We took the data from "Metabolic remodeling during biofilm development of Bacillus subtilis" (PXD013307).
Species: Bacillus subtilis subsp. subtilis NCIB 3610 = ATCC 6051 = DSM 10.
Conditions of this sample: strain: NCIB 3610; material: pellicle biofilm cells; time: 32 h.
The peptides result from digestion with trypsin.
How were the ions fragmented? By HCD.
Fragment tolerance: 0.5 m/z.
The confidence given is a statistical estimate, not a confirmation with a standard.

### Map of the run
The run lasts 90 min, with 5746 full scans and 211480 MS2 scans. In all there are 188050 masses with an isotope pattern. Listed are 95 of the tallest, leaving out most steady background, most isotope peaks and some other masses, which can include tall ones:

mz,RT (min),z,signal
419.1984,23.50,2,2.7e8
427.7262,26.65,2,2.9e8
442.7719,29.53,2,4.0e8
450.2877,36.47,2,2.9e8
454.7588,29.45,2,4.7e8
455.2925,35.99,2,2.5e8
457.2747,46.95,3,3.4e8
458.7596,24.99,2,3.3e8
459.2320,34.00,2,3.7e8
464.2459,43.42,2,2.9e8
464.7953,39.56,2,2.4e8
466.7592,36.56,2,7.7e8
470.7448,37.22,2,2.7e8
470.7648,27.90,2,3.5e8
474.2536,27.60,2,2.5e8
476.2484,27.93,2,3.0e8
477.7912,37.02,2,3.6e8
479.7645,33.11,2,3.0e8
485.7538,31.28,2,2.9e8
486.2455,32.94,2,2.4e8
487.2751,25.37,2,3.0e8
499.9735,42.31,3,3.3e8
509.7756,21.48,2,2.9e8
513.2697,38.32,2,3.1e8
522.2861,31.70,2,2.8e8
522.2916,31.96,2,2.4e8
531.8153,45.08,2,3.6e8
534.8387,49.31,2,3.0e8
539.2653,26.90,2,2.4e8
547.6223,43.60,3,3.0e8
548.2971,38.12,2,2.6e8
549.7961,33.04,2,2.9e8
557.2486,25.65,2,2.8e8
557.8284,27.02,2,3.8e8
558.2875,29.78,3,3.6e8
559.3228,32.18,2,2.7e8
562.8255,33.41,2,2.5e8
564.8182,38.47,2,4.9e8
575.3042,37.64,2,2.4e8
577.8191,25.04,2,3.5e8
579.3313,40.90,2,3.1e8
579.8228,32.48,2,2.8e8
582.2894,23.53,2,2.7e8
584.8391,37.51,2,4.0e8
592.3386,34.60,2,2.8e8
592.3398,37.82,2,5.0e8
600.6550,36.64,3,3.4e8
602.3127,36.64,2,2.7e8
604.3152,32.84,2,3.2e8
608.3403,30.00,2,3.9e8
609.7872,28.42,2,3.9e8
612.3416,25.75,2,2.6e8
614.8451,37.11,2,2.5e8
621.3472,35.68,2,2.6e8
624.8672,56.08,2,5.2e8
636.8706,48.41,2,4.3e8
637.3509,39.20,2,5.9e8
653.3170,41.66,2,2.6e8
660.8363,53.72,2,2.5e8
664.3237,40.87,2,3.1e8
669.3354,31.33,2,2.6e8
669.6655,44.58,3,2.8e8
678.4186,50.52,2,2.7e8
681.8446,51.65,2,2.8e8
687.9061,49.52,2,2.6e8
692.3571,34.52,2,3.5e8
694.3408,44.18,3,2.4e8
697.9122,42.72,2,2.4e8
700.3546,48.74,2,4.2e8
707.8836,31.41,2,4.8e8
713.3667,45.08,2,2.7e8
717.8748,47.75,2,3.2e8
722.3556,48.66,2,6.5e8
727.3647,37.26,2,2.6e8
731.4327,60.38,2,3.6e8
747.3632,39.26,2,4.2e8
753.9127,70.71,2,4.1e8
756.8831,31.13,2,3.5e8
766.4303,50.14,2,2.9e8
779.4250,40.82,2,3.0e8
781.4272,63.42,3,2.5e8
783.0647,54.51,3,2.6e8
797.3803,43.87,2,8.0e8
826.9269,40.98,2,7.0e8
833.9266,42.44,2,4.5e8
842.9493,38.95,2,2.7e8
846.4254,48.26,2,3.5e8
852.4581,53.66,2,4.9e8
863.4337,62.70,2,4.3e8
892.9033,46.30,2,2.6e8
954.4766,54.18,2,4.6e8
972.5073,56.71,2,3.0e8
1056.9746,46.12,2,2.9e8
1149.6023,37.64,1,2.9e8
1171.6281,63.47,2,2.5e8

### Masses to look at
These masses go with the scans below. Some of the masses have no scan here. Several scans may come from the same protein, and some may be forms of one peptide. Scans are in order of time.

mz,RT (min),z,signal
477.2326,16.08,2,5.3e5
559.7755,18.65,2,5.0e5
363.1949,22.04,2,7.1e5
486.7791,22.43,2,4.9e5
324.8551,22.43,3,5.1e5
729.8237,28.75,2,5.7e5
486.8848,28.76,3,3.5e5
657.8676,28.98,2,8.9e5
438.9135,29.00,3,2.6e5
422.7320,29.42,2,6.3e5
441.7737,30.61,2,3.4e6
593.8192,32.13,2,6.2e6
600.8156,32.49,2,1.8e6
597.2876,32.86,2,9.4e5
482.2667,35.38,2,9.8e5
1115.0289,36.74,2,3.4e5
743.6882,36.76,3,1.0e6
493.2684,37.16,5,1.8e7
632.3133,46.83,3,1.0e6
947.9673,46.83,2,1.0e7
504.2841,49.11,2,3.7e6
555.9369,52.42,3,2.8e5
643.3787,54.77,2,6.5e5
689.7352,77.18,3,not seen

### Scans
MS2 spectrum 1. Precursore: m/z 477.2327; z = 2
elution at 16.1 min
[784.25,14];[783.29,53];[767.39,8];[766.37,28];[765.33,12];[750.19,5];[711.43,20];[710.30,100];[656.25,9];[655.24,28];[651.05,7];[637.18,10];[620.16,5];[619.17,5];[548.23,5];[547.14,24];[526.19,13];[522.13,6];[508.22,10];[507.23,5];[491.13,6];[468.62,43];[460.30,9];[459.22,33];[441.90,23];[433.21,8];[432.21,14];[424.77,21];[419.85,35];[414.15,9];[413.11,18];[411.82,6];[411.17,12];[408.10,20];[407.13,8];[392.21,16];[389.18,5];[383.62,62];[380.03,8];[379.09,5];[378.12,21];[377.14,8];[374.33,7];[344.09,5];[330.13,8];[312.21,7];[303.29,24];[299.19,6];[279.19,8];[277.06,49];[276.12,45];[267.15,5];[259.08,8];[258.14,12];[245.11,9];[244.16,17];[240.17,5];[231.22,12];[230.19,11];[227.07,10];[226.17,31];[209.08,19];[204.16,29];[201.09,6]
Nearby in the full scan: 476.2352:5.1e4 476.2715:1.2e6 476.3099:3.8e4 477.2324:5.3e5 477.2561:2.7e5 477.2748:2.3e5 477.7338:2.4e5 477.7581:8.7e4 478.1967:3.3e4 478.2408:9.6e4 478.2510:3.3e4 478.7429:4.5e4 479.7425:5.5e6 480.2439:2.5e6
Proposed sequence: DKYDEVGK
Estimated confidence: 99%
Protein: Putative ATP-dependent helicase YeeB (yeeB, O34469)
Marked peaks: 204.16 -> y2; 303.29 -> y3; 432.21 -> y4; 547.14 -> y5; 710.30 -> y6; 419.85 -> y7^2+; 244.16 -> b2; 407.13 -> b3; 522.13 -> b4; 750.19 -> b6; 226.17 -> b2-H2O; 389.18 -> b3-H2O; 468.62 -> precursor-H2O^2+; 548.23 -> y5 isotope; 711.43 -> y6 isotope

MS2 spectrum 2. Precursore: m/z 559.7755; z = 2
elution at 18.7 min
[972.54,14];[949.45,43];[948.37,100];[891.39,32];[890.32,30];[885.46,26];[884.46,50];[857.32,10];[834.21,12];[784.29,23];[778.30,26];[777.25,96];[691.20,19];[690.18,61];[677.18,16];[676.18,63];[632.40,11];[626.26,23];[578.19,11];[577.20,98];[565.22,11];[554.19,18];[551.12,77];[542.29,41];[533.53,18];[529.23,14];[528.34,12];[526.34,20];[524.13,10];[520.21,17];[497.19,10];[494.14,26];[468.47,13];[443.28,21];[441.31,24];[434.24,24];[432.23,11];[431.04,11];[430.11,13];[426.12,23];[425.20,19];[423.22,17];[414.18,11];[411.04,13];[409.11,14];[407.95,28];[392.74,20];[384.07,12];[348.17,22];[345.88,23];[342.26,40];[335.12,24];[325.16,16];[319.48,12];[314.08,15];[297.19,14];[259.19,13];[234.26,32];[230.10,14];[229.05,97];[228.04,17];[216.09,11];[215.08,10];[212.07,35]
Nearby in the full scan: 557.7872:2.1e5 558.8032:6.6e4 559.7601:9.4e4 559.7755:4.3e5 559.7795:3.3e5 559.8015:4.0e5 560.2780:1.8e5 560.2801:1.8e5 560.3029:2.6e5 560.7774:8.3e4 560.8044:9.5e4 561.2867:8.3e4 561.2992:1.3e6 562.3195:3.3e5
Proposed sequence: NNLTVGGDNSK
Estimated confidence: 99%
Protein: Putative ATP-dependent helicase YeeB (yeeB, O34469)
Marked peaks: 234.26 -> y2; 348.17 -> y3; 520.21 -> y5; 577.20 -> y6; 676.18 -> y7; 777.25 -> y8; 890.32 -> y9; 229.05 -> b2; 342.26 -> b3; 443.28 -> b4; 542.29 -> b5; 972.54 -> b10; 216.09 -> y2-H2O; 212.07 -> b2-NH3; 325.16 -> b3-NH3; 425.20 -> b4-H2O; 426.12 -> b4-NH3; 314.08 -> a3; 551.12 -> precursor-H2O^2+; 578.19 -> y6 isotope; 677.18 -> y7 isotope; 778.30 -> y8 isotope

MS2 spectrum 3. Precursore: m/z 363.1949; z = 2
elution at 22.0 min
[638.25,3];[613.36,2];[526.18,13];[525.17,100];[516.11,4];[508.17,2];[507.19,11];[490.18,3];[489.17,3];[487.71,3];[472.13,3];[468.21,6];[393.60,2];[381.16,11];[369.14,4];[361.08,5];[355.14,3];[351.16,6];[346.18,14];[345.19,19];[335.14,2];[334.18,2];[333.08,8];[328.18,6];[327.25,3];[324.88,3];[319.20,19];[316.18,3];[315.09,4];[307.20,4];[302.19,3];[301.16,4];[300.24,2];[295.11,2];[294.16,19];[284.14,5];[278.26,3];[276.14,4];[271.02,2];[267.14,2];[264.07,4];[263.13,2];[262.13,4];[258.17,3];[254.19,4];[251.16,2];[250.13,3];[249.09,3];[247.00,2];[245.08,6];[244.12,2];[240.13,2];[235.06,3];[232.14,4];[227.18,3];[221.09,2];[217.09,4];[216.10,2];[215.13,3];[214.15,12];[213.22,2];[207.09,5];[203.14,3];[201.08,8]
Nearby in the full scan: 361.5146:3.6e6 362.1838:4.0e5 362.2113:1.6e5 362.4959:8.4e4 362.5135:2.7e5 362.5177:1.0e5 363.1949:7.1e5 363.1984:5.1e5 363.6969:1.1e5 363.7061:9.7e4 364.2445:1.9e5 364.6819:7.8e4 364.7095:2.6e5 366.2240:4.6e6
Proposed sequence: SIGSSFK
Estimated confidence: 95%
Protein: Putative ATP-dependent helicase YeeB (yeeB, O34469)
Marked peaks: 294.16 -> y2; 381.16 -> y3; 468.21 -> y4; 525.17 -> y5; 201.08 -> b2; 258.17 -> b3; 345.19 -> b4; 276.14 -> y2-H2O; 507.19 -> y5-H2O; 240.13 -> b3-H2O; 526.18 -> y5 isotope

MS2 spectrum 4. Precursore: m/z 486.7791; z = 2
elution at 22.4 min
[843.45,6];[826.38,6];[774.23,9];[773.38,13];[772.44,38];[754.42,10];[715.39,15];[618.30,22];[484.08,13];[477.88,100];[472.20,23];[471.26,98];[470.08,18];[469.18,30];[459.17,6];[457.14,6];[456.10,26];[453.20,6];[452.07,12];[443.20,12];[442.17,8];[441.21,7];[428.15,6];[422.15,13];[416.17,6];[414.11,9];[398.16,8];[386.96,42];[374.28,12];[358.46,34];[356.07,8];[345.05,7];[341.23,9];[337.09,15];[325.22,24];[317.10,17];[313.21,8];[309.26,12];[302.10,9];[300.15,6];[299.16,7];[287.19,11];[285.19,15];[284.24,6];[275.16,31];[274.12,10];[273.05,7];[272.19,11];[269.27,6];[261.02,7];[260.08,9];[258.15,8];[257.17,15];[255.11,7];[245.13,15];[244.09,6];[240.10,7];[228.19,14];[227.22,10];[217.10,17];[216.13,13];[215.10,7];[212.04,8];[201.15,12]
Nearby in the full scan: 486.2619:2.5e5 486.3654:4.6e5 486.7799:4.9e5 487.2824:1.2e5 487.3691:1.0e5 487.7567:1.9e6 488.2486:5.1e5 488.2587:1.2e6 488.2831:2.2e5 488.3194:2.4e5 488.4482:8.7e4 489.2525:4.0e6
Proposed sequence: EAGPFPVKK
Estimated confidence: 99%
Protein: Probable xanthine dehydrogenase subunit E (pucE, O32143)
Marked peaks: 275.16 -> y2; 374.28 -> y3; 471.26 -> y4; 618.30 -> y5; 715.39 -> y6; 358.46 -> y6^2+; 772.44 -> y7; 386.96 -> y7^2+; 843.45 -> y8; 201.15 -> b2; 257.17 -> y2-H2O; 240.10 -> b3-H2O; 337.09 -> b4-H2O; 484.08 -> b5-H2O; 477.88 -> precursor-H2O^2+; 472.20 -> y4 isotope; 773.38 -> y7 isotope

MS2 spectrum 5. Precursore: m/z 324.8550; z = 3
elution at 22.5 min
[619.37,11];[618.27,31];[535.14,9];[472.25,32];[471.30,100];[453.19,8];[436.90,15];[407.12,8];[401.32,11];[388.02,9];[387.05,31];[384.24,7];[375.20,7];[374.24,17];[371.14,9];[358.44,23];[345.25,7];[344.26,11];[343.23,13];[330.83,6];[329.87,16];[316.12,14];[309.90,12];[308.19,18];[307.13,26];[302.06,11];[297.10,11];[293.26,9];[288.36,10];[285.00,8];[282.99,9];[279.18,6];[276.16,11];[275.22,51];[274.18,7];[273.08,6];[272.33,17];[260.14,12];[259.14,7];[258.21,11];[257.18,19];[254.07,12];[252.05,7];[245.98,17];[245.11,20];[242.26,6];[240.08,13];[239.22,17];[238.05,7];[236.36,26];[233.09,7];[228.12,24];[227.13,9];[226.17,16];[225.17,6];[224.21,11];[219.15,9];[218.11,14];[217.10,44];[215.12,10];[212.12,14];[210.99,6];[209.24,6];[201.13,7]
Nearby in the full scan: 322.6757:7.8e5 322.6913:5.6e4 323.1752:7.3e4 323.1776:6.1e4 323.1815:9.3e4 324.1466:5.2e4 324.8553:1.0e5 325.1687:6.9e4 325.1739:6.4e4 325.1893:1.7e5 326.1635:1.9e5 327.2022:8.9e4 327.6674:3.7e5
Same neutral mass as scan 4, at another charge and at about the same time. Recurring here: that scan's b2, y2, y3, y4, y5, y6^2+ and y7^2+.
Proposed sequence: EAGPFPVKK
Estimated confidence: 99%
Protein: Probable xanthine dehydrogenase subunit E (pucE, O32143)
Marked peaks: 275.22 -> y2; 374.24 -> y3; 471.30 -> y4; 236.36 -> y4^2+; 618.27 -> y5; 309.90 -> y5^2+; 358.44 -> y6^2+; 387.05 -> y7^2+; 201.13 -> b2; 472.25 -> y4 isotope; 619.37 -> y5 isotope

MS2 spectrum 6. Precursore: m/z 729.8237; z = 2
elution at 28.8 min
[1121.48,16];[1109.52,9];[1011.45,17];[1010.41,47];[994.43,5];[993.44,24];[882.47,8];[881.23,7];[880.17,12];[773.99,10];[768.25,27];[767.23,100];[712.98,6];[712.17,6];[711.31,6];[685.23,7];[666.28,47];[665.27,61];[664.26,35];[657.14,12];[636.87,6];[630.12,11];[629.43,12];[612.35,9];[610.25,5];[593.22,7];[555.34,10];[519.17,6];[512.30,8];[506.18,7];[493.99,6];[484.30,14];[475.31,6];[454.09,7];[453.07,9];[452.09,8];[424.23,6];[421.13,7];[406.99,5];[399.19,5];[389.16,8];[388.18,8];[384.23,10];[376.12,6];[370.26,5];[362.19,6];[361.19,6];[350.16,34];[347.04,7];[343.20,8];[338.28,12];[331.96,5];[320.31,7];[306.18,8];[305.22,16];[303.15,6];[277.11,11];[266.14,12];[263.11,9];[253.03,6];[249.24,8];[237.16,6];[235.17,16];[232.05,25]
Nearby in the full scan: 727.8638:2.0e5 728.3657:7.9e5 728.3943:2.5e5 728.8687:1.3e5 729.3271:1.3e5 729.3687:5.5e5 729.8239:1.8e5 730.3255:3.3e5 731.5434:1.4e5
Proposed sequence: GEYVGADPWHDGR
Estimated confidence: 98%
Protein: Cytochrome c oxidase subunit 1 (ctaD, P24010)
Marked peaks: 232.05 -> y2; 347.04 -> y3; 484.30 -> y4; 767.23 -> y6; 384.23 -> y6^2+; 882.47 -> y7; 1010.41 -> y9; 1109.52 -> y10; 555.34 -> y10^2+; 636.87 -> y11^2+; 350.16 -> b3; 506.18 -> b5; 993.44 -> y9-NH3; 331.96 -> b3-H2O; 421.13 -> a4; 768.25 -> y6 isotope; 994.43 -> y9-NH3 isotope; 1011.45 -> y9 isotope

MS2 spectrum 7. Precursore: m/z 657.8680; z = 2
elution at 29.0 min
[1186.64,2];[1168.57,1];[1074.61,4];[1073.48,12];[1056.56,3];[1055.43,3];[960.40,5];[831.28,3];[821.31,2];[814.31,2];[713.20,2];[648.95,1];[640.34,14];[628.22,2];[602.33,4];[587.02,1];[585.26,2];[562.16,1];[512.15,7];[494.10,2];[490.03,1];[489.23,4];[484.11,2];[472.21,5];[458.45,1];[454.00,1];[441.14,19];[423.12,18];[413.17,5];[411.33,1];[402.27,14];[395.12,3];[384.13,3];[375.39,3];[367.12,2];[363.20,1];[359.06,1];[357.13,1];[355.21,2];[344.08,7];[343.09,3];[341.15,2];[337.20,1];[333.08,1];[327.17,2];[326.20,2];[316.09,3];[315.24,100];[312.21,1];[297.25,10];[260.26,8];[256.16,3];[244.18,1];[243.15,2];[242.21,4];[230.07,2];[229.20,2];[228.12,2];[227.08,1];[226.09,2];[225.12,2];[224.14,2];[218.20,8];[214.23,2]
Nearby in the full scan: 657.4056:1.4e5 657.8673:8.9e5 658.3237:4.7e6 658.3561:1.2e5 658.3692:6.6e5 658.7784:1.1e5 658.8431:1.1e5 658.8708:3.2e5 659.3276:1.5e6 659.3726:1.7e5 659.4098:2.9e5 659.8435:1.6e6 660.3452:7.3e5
Proposed sequence: KIIENDINDLK
Estimated confidence: 99%
Protein: Putative ATP-dependent helicase YeeB (yeeB, O34469)
Marked peaks: 260.26 -> y2; 489.23 -> y4; 602.33 -> y5; 831.28 -> y7; 960.40 -> y8; 1073.48 -> y9; 1186.64 -> y10; 355.21 -> b3; 713.20 -> b6; 472.21 -> y4-NH3; 814.31 -> y7-NH3; 224.14 -> b2-H2O; 490.03 -> y4 isotope; 1074.61 -> y9 isotope

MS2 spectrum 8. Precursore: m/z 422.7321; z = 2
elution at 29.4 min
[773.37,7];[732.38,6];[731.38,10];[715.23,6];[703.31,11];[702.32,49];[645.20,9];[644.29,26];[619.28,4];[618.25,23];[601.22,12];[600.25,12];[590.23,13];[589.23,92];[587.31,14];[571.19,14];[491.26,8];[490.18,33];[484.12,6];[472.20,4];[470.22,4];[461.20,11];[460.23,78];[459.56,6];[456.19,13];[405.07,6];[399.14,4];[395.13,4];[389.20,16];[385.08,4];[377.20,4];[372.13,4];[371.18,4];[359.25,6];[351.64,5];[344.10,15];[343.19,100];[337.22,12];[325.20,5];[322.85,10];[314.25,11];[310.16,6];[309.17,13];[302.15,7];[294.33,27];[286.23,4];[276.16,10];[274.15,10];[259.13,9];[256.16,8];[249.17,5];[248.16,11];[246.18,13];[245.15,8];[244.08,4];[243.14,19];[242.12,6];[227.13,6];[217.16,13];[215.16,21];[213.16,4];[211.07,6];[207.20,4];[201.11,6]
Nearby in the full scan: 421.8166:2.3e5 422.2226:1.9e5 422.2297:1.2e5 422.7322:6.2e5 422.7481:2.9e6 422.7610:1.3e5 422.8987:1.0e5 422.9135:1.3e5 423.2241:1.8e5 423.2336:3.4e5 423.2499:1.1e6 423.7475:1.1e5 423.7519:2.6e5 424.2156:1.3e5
Compared with scan 5, this peptide measures about 128.09 Da lighter. Recurring here: that scan's b2. Moved by the same mass, divided by the ion's charge: scan 5's y3 to 246.18 (y2 here), y4 to 343.19 (y3 here), y5 to 490.18 (y4 here), y6^2+ to 294.33 (y5^2+ here), y7^2+ to 322.85 (y6^2+ here).
Proposed sequence: EAGPFPVK
Estimated confidence: 95%
Protein: Probable xanthine dehydrogenase subunit E (pucE, O32143)
Marked peaks: 246.18 -> y2; 343.19 -> y3; 490.18 -> y4; 587.31 -> y5; 294.33 -> y5^2+; 644.29 -> y6; 322.85 -> y6^2+; 201.11 -> b2; 325.20 -> y3-H2O; 484.12 -> b5-H2O; 491.26 -> y4 isotope; 645.20 -> y6 isotope

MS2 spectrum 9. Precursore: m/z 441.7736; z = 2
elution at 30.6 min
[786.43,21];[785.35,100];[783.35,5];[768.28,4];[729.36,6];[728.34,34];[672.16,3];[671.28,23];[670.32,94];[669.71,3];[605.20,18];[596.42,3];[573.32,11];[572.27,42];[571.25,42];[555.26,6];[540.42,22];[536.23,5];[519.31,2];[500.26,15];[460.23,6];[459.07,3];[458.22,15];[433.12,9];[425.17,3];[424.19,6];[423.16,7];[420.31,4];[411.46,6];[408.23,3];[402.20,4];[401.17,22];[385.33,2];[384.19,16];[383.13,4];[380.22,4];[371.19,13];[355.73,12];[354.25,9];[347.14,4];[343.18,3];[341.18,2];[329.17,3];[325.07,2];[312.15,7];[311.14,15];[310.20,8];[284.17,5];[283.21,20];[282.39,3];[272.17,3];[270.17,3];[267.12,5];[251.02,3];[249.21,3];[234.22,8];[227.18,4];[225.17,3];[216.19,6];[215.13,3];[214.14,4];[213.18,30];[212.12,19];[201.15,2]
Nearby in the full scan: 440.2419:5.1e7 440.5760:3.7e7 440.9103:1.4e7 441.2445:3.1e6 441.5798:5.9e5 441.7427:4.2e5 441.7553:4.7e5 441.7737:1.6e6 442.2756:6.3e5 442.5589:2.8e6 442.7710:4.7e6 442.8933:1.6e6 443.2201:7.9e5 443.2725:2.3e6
Proposed sequence: VIVAVPER
Estimated confidence: 99%
Protein: Putative ATP-dependent helicase YeeB (yeeB, O34469)
Marked peaks: 401.17 -> y3; 500.26 -> y4; 571.25 -> y5; 670.32 -> y6; 783.35 -> y7; 213.18 -> b2; 384.19 -> y3-NH3; 385.33 -> y3-NH3 isotope; 402.20 -> y3 isotope; 671.28 -> y6 isotope

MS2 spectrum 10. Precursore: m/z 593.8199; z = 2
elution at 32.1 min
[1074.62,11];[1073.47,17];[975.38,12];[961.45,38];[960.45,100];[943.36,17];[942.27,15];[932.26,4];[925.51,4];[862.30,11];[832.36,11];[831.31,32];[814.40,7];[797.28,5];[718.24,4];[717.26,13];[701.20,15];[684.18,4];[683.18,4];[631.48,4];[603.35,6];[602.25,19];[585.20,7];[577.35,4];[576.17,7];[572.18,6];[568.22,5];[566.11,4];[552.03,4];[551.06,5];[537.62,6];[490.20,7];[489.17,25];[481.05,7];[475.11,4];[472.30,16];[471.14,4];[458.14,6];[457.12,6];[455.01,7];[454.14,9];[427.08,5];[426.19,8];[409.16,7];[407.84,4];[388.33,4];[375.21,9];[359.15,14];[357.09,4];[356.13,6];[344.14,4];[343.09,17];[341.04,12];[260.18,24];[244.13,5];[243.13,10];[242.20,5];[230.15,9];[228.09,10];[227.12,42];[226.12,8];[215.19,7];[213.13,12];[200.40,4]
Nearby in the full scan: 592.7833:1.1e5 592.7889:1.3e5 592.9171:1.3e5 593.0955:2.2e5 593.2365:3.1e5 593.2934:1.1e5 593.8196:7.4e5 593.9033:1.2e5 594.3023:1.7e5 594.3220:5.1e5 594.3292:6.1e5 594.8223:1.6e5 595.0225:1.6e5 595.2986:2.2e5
Compared with scan 7, this peptide measures about 128.10 Da lighter. Recurring here: that scan's y2, y4, y5, y7, y8 and y9. Moved by the same mass: scan 7's b3 to 227.12 (b2 here).
Proposed sequence: IIENDINDLK
Estimated confidence: 99%
Protein: Putative ATP-dependent helicase YeeB (yeeB, O34469)
Marked peaks: 260.18 -> y2; 375.21 -> y3; 489.17 -> y4; 602.25 -> y5; 717.26 -> y6; 359.15 -> y6^2+; 831.31 -> y7; 960.45 -> y8; 1073.47 -> y9; 227.12 -> b2; 356.13 -> b3; 242.20 -> y2-H2O; 243.13 -> y2-NH3; 471.14 -> y4-H2O; 814.40 -> y7-NH3; 943.36 -> y8-NH3; 568.22 -> b5-NH3; 490.20 -> y4 isotope; 603.35 -> y5 isotope; 718.24 -> y6 isotope; 832.36 -> y7 isotope; 961.45 -> y8 isotope; 1074.62 -> y9 isotope

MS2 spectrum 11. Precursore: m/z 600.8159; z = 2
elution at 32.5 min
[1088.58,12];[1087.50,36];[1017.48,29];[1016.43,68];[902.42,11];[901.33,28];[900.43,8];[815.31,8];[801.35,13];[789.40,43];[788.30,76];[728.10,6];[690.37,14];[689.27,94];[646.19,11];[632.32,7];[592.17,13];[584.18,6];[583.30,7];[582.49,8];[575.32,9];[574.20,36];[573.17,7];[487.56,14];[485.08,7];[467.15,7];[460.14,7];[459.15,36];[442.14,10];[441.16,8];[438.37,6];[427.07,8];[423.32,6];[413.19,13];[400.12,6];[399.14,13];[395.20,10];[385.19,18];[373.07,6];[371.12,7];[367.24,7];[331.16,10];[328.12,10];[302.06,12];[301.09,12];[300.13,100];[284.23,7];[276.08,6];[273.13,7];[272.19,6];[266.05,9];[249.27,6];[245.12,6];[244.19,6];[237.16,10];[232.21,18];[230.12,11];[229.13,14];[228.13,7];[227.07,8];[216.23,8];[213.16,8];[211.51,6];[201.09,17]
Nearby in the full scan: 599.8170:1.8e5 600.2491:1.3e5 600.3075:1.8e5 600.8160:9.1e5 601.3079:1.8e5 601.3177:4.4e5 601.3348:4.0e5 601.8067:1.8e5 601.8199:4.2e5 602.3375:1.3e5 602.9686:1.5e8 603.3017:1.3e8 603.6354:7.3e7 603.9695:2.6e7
Proposed sequence: IADLVDDQVGR
Estimated confidence: 99%
Protein: Putative ATP-dependent helicase YeeB (yeeB, O34469)
Marked peaks: 232.21 -> y2; 331.16 -> y3; 459.15 -> y4; 574.20 -> y5; 689.27 -> y6; 788.30 -> y7; 901.33 -> y8; 1016.43 -> y9; 1087.50 -> y10; 300.13 -> b3; 413.19 -> b4; 441.16 -> y4-H2O; 395.20 -> b4-H2O; 272.19 -> a3; 385.19 -> a4; 442.14 -> y4-NH3 or y8-H2O^2+; 460.14 -> y4 isotope; 575.32 -> y5 isotope; 690.37 -> y6 isotope; 789.40 -> y7 isotope; 902.42 -> y8 isotope; 1017.48 -> y9 isotope; 1088.58 -> y10 isotope

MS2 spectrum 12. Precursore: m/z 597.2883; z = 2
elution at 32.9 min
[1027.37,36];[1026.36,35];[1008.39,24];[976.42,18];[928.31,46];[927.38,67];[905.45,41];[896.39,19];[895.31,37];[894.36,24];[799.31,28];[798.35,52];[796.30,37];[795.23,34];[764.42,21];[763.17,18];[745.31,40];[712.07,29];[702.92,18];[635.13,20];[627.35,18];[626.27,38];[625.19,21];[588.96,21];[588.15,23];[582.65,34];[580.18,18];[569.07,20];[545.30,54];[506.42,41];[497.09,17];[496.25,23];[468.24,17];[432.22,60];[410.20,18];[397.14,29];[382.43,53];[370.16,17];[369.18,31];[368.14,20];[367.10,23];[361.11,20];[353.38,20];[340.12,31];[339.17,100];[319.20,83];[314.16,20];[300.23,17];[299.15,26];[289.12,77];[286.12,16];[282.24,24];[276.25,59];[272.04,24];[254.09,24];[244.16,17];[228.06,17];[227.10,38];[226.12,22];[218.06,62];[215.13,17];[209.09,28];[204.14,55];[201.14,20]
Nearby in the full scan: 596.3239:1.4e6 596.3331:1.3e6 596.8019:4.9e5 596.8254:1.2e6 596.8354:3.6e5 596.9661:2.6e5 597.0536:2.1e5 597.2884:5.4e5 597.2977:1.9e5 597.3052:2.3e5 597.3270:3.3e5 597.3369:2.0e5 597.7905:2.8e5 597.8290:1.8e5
Proposed sequence: C[Carbamidomethyl]GAC[Carbamidomethyl]SILIDGK
Estimated confidence: 99%
Protein: Probable xanthine dehydrogenase subunit E (pucE, O32143)
Marked peaks: 204.14 -> y2; 319.20 -> y3; 432.22 -> y4; 545.30 -> y5; 745.31 -> y7; 905.45 -> y8; 976.42 -> y9; 218.06 -> b2; 289.12 -> b3; 588.15 -> precursor-H2O^2+

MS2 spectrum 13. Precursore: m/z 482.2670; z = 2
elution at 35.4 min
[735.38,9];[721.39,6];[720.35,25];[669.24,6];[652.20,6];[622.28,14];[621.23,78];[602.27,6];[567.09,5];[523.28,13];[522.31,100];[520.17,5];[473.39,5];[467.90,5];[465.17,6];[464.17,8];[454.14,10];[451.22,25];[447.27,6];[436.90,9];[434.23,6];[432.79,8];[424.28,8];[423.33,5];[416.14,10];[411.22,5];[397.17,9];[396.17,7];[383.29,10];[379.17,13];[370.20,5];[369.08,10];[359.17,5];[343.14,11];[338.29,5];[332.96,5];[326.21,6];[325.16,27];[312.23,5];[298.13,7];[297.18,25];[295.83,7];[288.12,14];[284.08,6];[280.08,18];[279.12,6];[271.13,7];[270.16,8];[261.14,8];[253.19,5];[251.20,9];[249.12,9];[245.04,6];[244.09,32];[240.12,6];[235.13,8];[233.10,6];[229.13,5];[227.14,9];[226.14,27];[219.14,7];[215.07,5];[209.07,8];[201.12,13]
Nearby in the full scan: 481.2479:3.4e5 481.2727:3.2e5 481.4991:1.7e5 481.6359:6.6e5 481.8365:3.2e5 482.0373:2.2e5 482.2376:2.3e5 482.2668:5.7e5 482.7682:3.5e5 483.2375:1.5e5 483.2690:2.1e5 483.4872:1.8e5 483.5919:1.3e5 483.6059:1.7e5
Proposed sequence: ENVVAYLR
Estimated confidence: 99%
Protein: Putative ATP-dependent helicase YeeB (yeeB, O34469)
Marked peaks: 288.12 -> y2; 451.22 -> y3; 522.31 -> y4; 621.23 -> y5; 720.35 -> y6; 244.09 -> b2; 343.14 -> b3; 270.16 -> y2-H2O; 434.23 -> y3-NH3; 226.14 -> b2-H2O; 325.16 -> b3-H2O; 523.28 -> y4 isotope; 622.28 -> y5 isotope; 721.39 -> y6 isotope

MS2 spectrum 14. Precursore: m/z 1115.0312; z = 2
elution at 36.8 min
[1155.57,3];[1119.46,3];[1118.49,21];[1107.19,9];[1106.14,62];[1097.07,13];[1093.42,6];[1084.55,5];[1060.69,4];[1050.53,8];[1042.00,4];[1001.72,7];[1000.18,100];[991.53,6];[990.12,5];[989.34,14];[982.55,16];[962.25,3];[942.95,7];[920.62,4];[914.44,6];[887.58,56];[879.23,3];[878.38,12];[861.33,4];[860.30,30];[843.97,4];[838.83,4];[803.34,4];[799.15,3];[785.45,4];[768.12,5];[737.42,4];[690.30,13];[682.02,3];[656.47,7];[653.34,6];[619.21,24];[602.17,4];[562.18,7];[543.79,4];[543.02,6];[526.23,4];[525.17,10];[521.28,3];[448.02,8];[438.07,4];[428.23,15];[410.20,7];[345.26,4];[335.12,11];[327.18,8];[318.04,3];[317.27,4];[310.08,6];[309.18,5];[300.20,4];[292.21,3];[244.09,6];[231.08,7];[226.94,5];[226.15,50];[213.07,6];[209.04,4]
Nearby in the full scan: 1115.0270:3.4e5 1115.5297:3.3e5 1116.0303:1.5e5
Proposed sequence: ETPQPSDKDIEEGLAGNLC[Carbamidomethyl]R
Estimated confidence: 98%
Protein: Probable xanthine dehydrogenase subunit E (pucE, O32143)
Marked peaks: 335.12 -> y2; 448.02 -> y3; 562.18 -> y4; 619.21 -> y5; 690.30 -> y6; 803.34 -> y7; 860.30 -> y8; 989.34 -> y9; 1118.49 -> y10; 838.83 -> y15^2+; 887.58 -> y16^2+; 1000.18 -> y18^2+; 1050.53 -> y19^2+; 231.08 -> b2; 602.17 -> y5-NH3; 878.38 -> y16-H2O^2+; 213.07 -> b2-H2O; 310.08 -> b3-H2O; 438.07 -> b4-H2O; 1093.42 -> b10-H2O; 300.20 -> a3; 428.23 -> a4; 525.17 -> a5; 1106.14 -> precursor-H2O^2+; 861.33 -> y8 isotope; 1119.46 -> y10 isotope

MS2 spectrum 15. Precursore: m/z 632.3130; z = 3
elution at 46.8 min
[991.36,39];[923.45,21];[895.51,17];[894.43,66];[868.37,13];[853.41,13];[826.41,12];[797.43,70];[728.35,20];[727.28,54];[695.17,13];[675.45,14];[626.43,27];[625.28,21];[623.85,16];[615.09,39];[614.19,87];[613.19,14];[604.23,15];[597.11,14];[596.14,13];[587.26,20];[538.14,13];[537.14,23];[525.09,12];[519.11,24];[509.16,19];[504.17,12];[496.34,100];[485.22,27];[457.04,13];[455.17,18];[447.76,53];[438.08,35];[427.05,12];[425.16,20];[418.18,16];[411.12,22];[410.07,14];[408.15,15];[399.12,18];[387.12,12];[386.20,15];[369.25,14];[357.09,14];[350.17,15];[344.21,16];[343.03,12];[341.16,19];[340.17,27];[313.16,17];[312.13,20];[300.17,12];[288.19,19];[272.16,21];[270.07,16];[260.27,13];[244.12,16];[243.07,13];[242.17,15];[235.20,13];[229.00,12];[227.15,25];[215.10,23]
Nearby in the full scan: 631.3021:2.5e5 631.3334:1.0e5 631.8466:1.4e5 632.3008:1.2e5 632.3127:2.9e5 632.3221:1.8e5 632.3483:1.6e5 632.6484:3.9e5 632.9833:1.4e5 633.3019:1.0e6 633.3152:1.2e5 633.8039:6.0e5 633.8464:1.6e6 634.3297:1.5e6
Proposed sequence: TLEWTVSSPPPEYNFK
Estimated confidence: 90%
Protein: Cytochrome c oxidase subunit 1 (ctaD, P24010)
Marked peaks: 408.15 -> y3; 797.43 -> y6; 894.43 -> y7; 447.76 -> y7^2+; 991.36 -> y8; 496.34 -> y8^2+; 215.10 -> b2; 344.21 -> b3; 613.19 -> b5-H2O; 626.43 -> precursor-H2O^3+; 895.51 -> y7 isotope

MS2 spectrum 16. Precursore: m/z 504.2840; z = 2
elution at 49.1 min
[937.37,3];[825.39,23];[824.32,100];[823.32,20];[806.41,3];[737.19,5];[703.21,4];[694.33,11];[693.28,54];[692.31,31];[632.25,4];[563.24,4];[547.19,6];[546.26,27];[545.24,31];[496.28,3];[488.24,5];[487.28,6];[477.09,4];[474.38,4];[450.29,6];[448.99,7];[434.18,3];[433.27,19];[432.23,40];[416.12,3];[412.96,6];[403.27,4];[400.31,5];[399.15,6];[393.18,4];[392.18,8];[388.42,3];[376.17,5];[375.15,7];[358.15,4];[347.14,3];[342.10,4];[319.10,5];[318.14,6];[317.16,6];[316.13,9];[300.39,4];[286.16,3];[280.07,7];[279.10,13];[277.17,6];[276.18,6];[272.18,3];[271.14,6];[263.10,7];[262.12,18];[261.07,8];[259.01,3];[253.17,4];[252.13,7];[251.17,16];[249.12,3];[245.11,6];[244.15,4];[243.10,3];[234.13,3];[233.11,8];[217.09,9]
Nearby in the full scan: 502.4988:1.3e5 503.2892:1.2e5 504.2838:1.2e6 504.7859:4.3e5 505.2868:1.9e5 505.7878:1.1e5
Proposed sequence: ALMFIGLDK
Estimated confidence: 99%
Protein: Putative ATP-dependent helicase YeeB (yeeB, O34469)
Marked peaks: 262.12 -> y2; 375.15 -> y3; 432.23 -> y4; 217.09 -> y4^2+; 545.24 -> y5; 692.31 -> y6; 823.32 -> y7; 316.13 -> b3; 244.15 -> y2-H2O; 245.11 -> y2-NH3; 358.15 -> y3-NH3; 806.41 -> y7-NH3

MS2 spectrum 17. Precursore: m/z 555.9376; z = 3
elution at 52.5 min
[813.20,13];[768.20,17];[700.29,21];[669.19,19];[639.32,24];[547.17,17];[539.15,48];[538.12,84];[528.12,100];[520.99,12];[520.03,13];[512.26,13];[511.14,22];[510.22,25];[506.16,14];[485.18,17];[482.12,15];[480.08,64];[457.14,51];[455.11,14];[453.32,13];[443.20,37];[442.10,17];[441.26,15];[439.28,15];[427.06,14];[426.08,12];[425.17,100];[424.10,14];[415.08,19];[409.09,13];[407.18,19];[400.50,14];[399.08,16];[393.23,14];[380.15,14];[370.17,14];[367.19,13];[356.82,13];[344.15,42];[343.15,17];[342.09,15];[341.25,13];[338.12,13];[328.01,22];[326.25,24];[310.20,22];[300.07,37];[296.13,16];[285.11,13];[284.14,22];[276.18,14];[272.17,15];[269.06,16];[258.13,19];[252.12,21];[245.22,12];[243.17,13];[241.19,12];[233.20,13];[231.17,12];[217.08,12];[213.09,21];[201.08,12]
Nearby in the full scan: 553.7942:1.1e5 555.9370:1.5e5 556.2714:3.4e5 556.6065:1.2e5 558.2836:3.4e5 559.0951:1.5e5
Proposed sequence: GSMLWDYLTTVDHK
Estimated confidence: 55%
Protein: Cytochrome c oxidase subunit 1 (ctaD, P24010), if the peptide is right
Marked peaks: 284.14 -> y2; 399.08 -> y3; 300.07 -> y5^2+; 700.29 -> y6; 407.18 -> y7^2+; 639.32 -> y10^2+; 276.18 -> b3; 258.13 -> b3-H2O

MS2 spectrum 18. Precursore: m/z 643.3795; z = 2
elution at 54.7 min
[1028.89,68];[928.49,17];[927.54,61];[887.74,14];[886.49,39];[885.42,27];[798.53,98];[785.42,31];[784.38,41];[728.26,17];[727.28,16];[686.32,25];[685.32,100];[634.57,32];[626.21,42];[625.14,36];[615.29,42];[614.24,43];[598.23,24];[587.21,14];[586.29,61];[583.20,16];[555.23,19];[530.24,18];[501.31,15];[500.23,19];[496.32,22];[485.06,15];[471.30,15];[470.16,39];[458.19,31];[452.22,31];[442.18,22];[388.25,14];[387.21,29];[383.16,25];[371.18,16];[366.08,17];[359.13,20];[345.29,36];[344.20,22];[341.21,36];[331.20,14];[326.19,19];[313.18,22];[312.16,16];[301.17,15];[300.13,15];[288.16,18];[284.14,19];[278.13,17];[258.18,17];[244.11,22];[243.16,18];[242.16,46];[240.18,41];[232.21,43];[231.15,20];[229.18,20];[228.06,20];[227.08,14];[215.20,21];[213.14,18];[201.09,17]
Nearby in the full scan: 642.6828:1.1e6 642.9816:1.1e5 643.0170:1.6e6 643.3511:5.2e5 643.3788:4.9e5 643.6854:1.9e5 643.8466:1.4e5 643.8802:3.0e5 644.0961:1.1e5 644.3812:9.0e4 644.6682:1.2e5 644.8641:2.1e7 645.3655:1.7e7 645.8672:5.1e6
Proposed sequence: GSLTEIVQIIGR
Estimated confidence: 99%
Protein: Putative ATP-dependent helicase YeeB (yeeB, O34469)
Marked peaks: 232.21 -> y2; 345.29 -> y3; 458.19 -> y4; 586.29 -> y5; 685.32 -> y6; 798.53 -> y7; 927.54 -> y8; 1028.89 -> y9; 258.18 -> b3; 359.13 -> b4; 215.20 -> y2-NH3; 240.18 -> b3-H2O; 341.21 -> b4-H2O; 470.16 -> b5-H2O; 583.20 -> b6-H2O; 331.20 -> a4; 634.57 -> precursor-H2O^2+; 471.30 -> b5-H2O isotope; 587.21 -> y5 isotope; 686.32 -> y6 isotope; 928.49 -> y8 isotope

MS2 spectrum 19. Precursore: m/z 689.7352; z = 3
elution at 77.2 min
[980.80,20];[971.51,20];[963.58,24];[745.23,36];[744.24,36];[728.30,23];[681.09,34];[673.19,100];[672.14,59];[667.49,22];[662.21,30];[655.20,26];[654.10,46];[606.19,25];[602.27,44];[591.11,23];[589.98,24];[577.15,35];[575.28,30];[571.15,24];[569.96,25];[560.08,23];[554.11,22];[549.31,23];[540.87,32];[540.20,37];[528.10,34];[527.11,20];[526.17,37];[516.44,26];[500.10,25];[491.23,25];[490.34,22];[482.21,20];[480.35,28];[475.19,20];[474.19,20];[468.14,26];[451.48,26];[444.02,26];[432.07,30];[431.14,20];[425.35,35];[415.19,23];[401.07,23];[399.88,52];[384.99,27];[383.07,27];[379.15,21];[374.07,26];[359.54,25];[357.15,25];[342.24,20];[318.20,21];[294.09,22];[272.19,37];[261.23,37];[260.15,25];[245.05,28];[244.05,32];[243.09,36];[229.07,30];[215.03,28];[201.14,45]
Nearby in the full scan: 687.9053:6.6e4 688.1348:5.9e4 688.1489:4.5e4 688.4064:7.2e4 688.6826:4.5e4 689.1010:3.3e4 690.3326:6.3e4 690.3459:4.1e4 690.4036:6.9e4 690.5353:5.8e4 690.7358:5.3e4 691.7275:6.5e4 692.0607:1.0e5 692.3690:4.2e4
Proposed sequence: unknown

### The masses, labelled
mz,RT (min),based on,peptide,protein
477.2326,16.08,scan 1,DKYDEVGK,yeeB
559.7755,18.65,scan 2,NNLTVGGDNSK,yeeB
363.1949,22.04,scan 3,SIGSSFK,yeeB
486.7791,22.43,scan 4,EAGPFPVKK,pucE
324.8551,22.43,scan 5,EAGPFPVKK,pucE
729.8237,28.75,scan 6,GEYVGADPWHDGR,ctaD
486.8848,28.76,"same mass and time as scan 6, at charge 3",GEYVGADPWHDGR,ctaD
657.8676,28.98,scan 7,KIIENDINDLK,yeeB
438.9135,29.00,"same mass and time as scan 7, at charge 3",KIIENDINDLK,yeeB
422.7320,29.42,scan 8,EAGPFPVK,pucE
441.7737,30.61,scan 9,VIVAVPER,yeeB
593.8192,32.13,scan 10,IIENDINDLK,yeeB
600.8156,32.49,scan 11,IADLVDDQVGR,yeeB
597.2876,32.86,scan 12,C[Carbamidomethyl]GAC[Carbamidomethyl]SILIDGK,pucE
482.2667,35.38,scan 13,ENVVAYLR,yeeB
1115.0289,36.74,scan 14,ETPQPSDKDIEEGLAGNLC[Carbamidomethyl]R,pucE
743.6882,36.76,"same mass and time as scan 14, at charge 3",ETPQPSDKDIEEGLAGNLC[Carbamidomethyl]R,pucE
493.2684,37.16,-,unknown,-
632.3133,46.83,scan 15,TLEWTVSSPPPEYNFK,ctaD
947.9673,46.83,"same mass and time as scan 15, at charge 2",TLEWTVSSPPPEYNFK,ctaD
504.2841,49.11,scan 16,ALMFIGLDK,yeeB
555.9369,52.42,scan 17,GSMLWDYLTTVDHK (uncertain),"ctaD, if the peptide is right"
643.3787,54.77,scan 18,GSLTEIVQIIGR,yeeB
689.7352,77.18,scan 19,unknown,-

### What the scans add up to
- Scans 1, 2, 3, 7, 9, 10, 11, 13, 16 and 18: 10 peptides of Putative ATP-dependent helicase YeeB (yeeB, O34469). These scans cover residues 52-60, 69-83, 102-112, 266-273, 304-322, 358-369 and 454-464 of its 599 residues.
- Scans 4, 5, 8, 12 and 14: 4 peptides of Probable xanthine dehydrogenase subunit E (pucE, O32143). These scans cover residues 5-13, 57-67 and 127-146 of its 173 residues.
- Scans 6 and 15: 2 peptides of Cytochrome c oxidase subunit 1 (ctaD, P24010). These scans cover residues 489-517 of its 622 residues. Scan 17 may belong here too.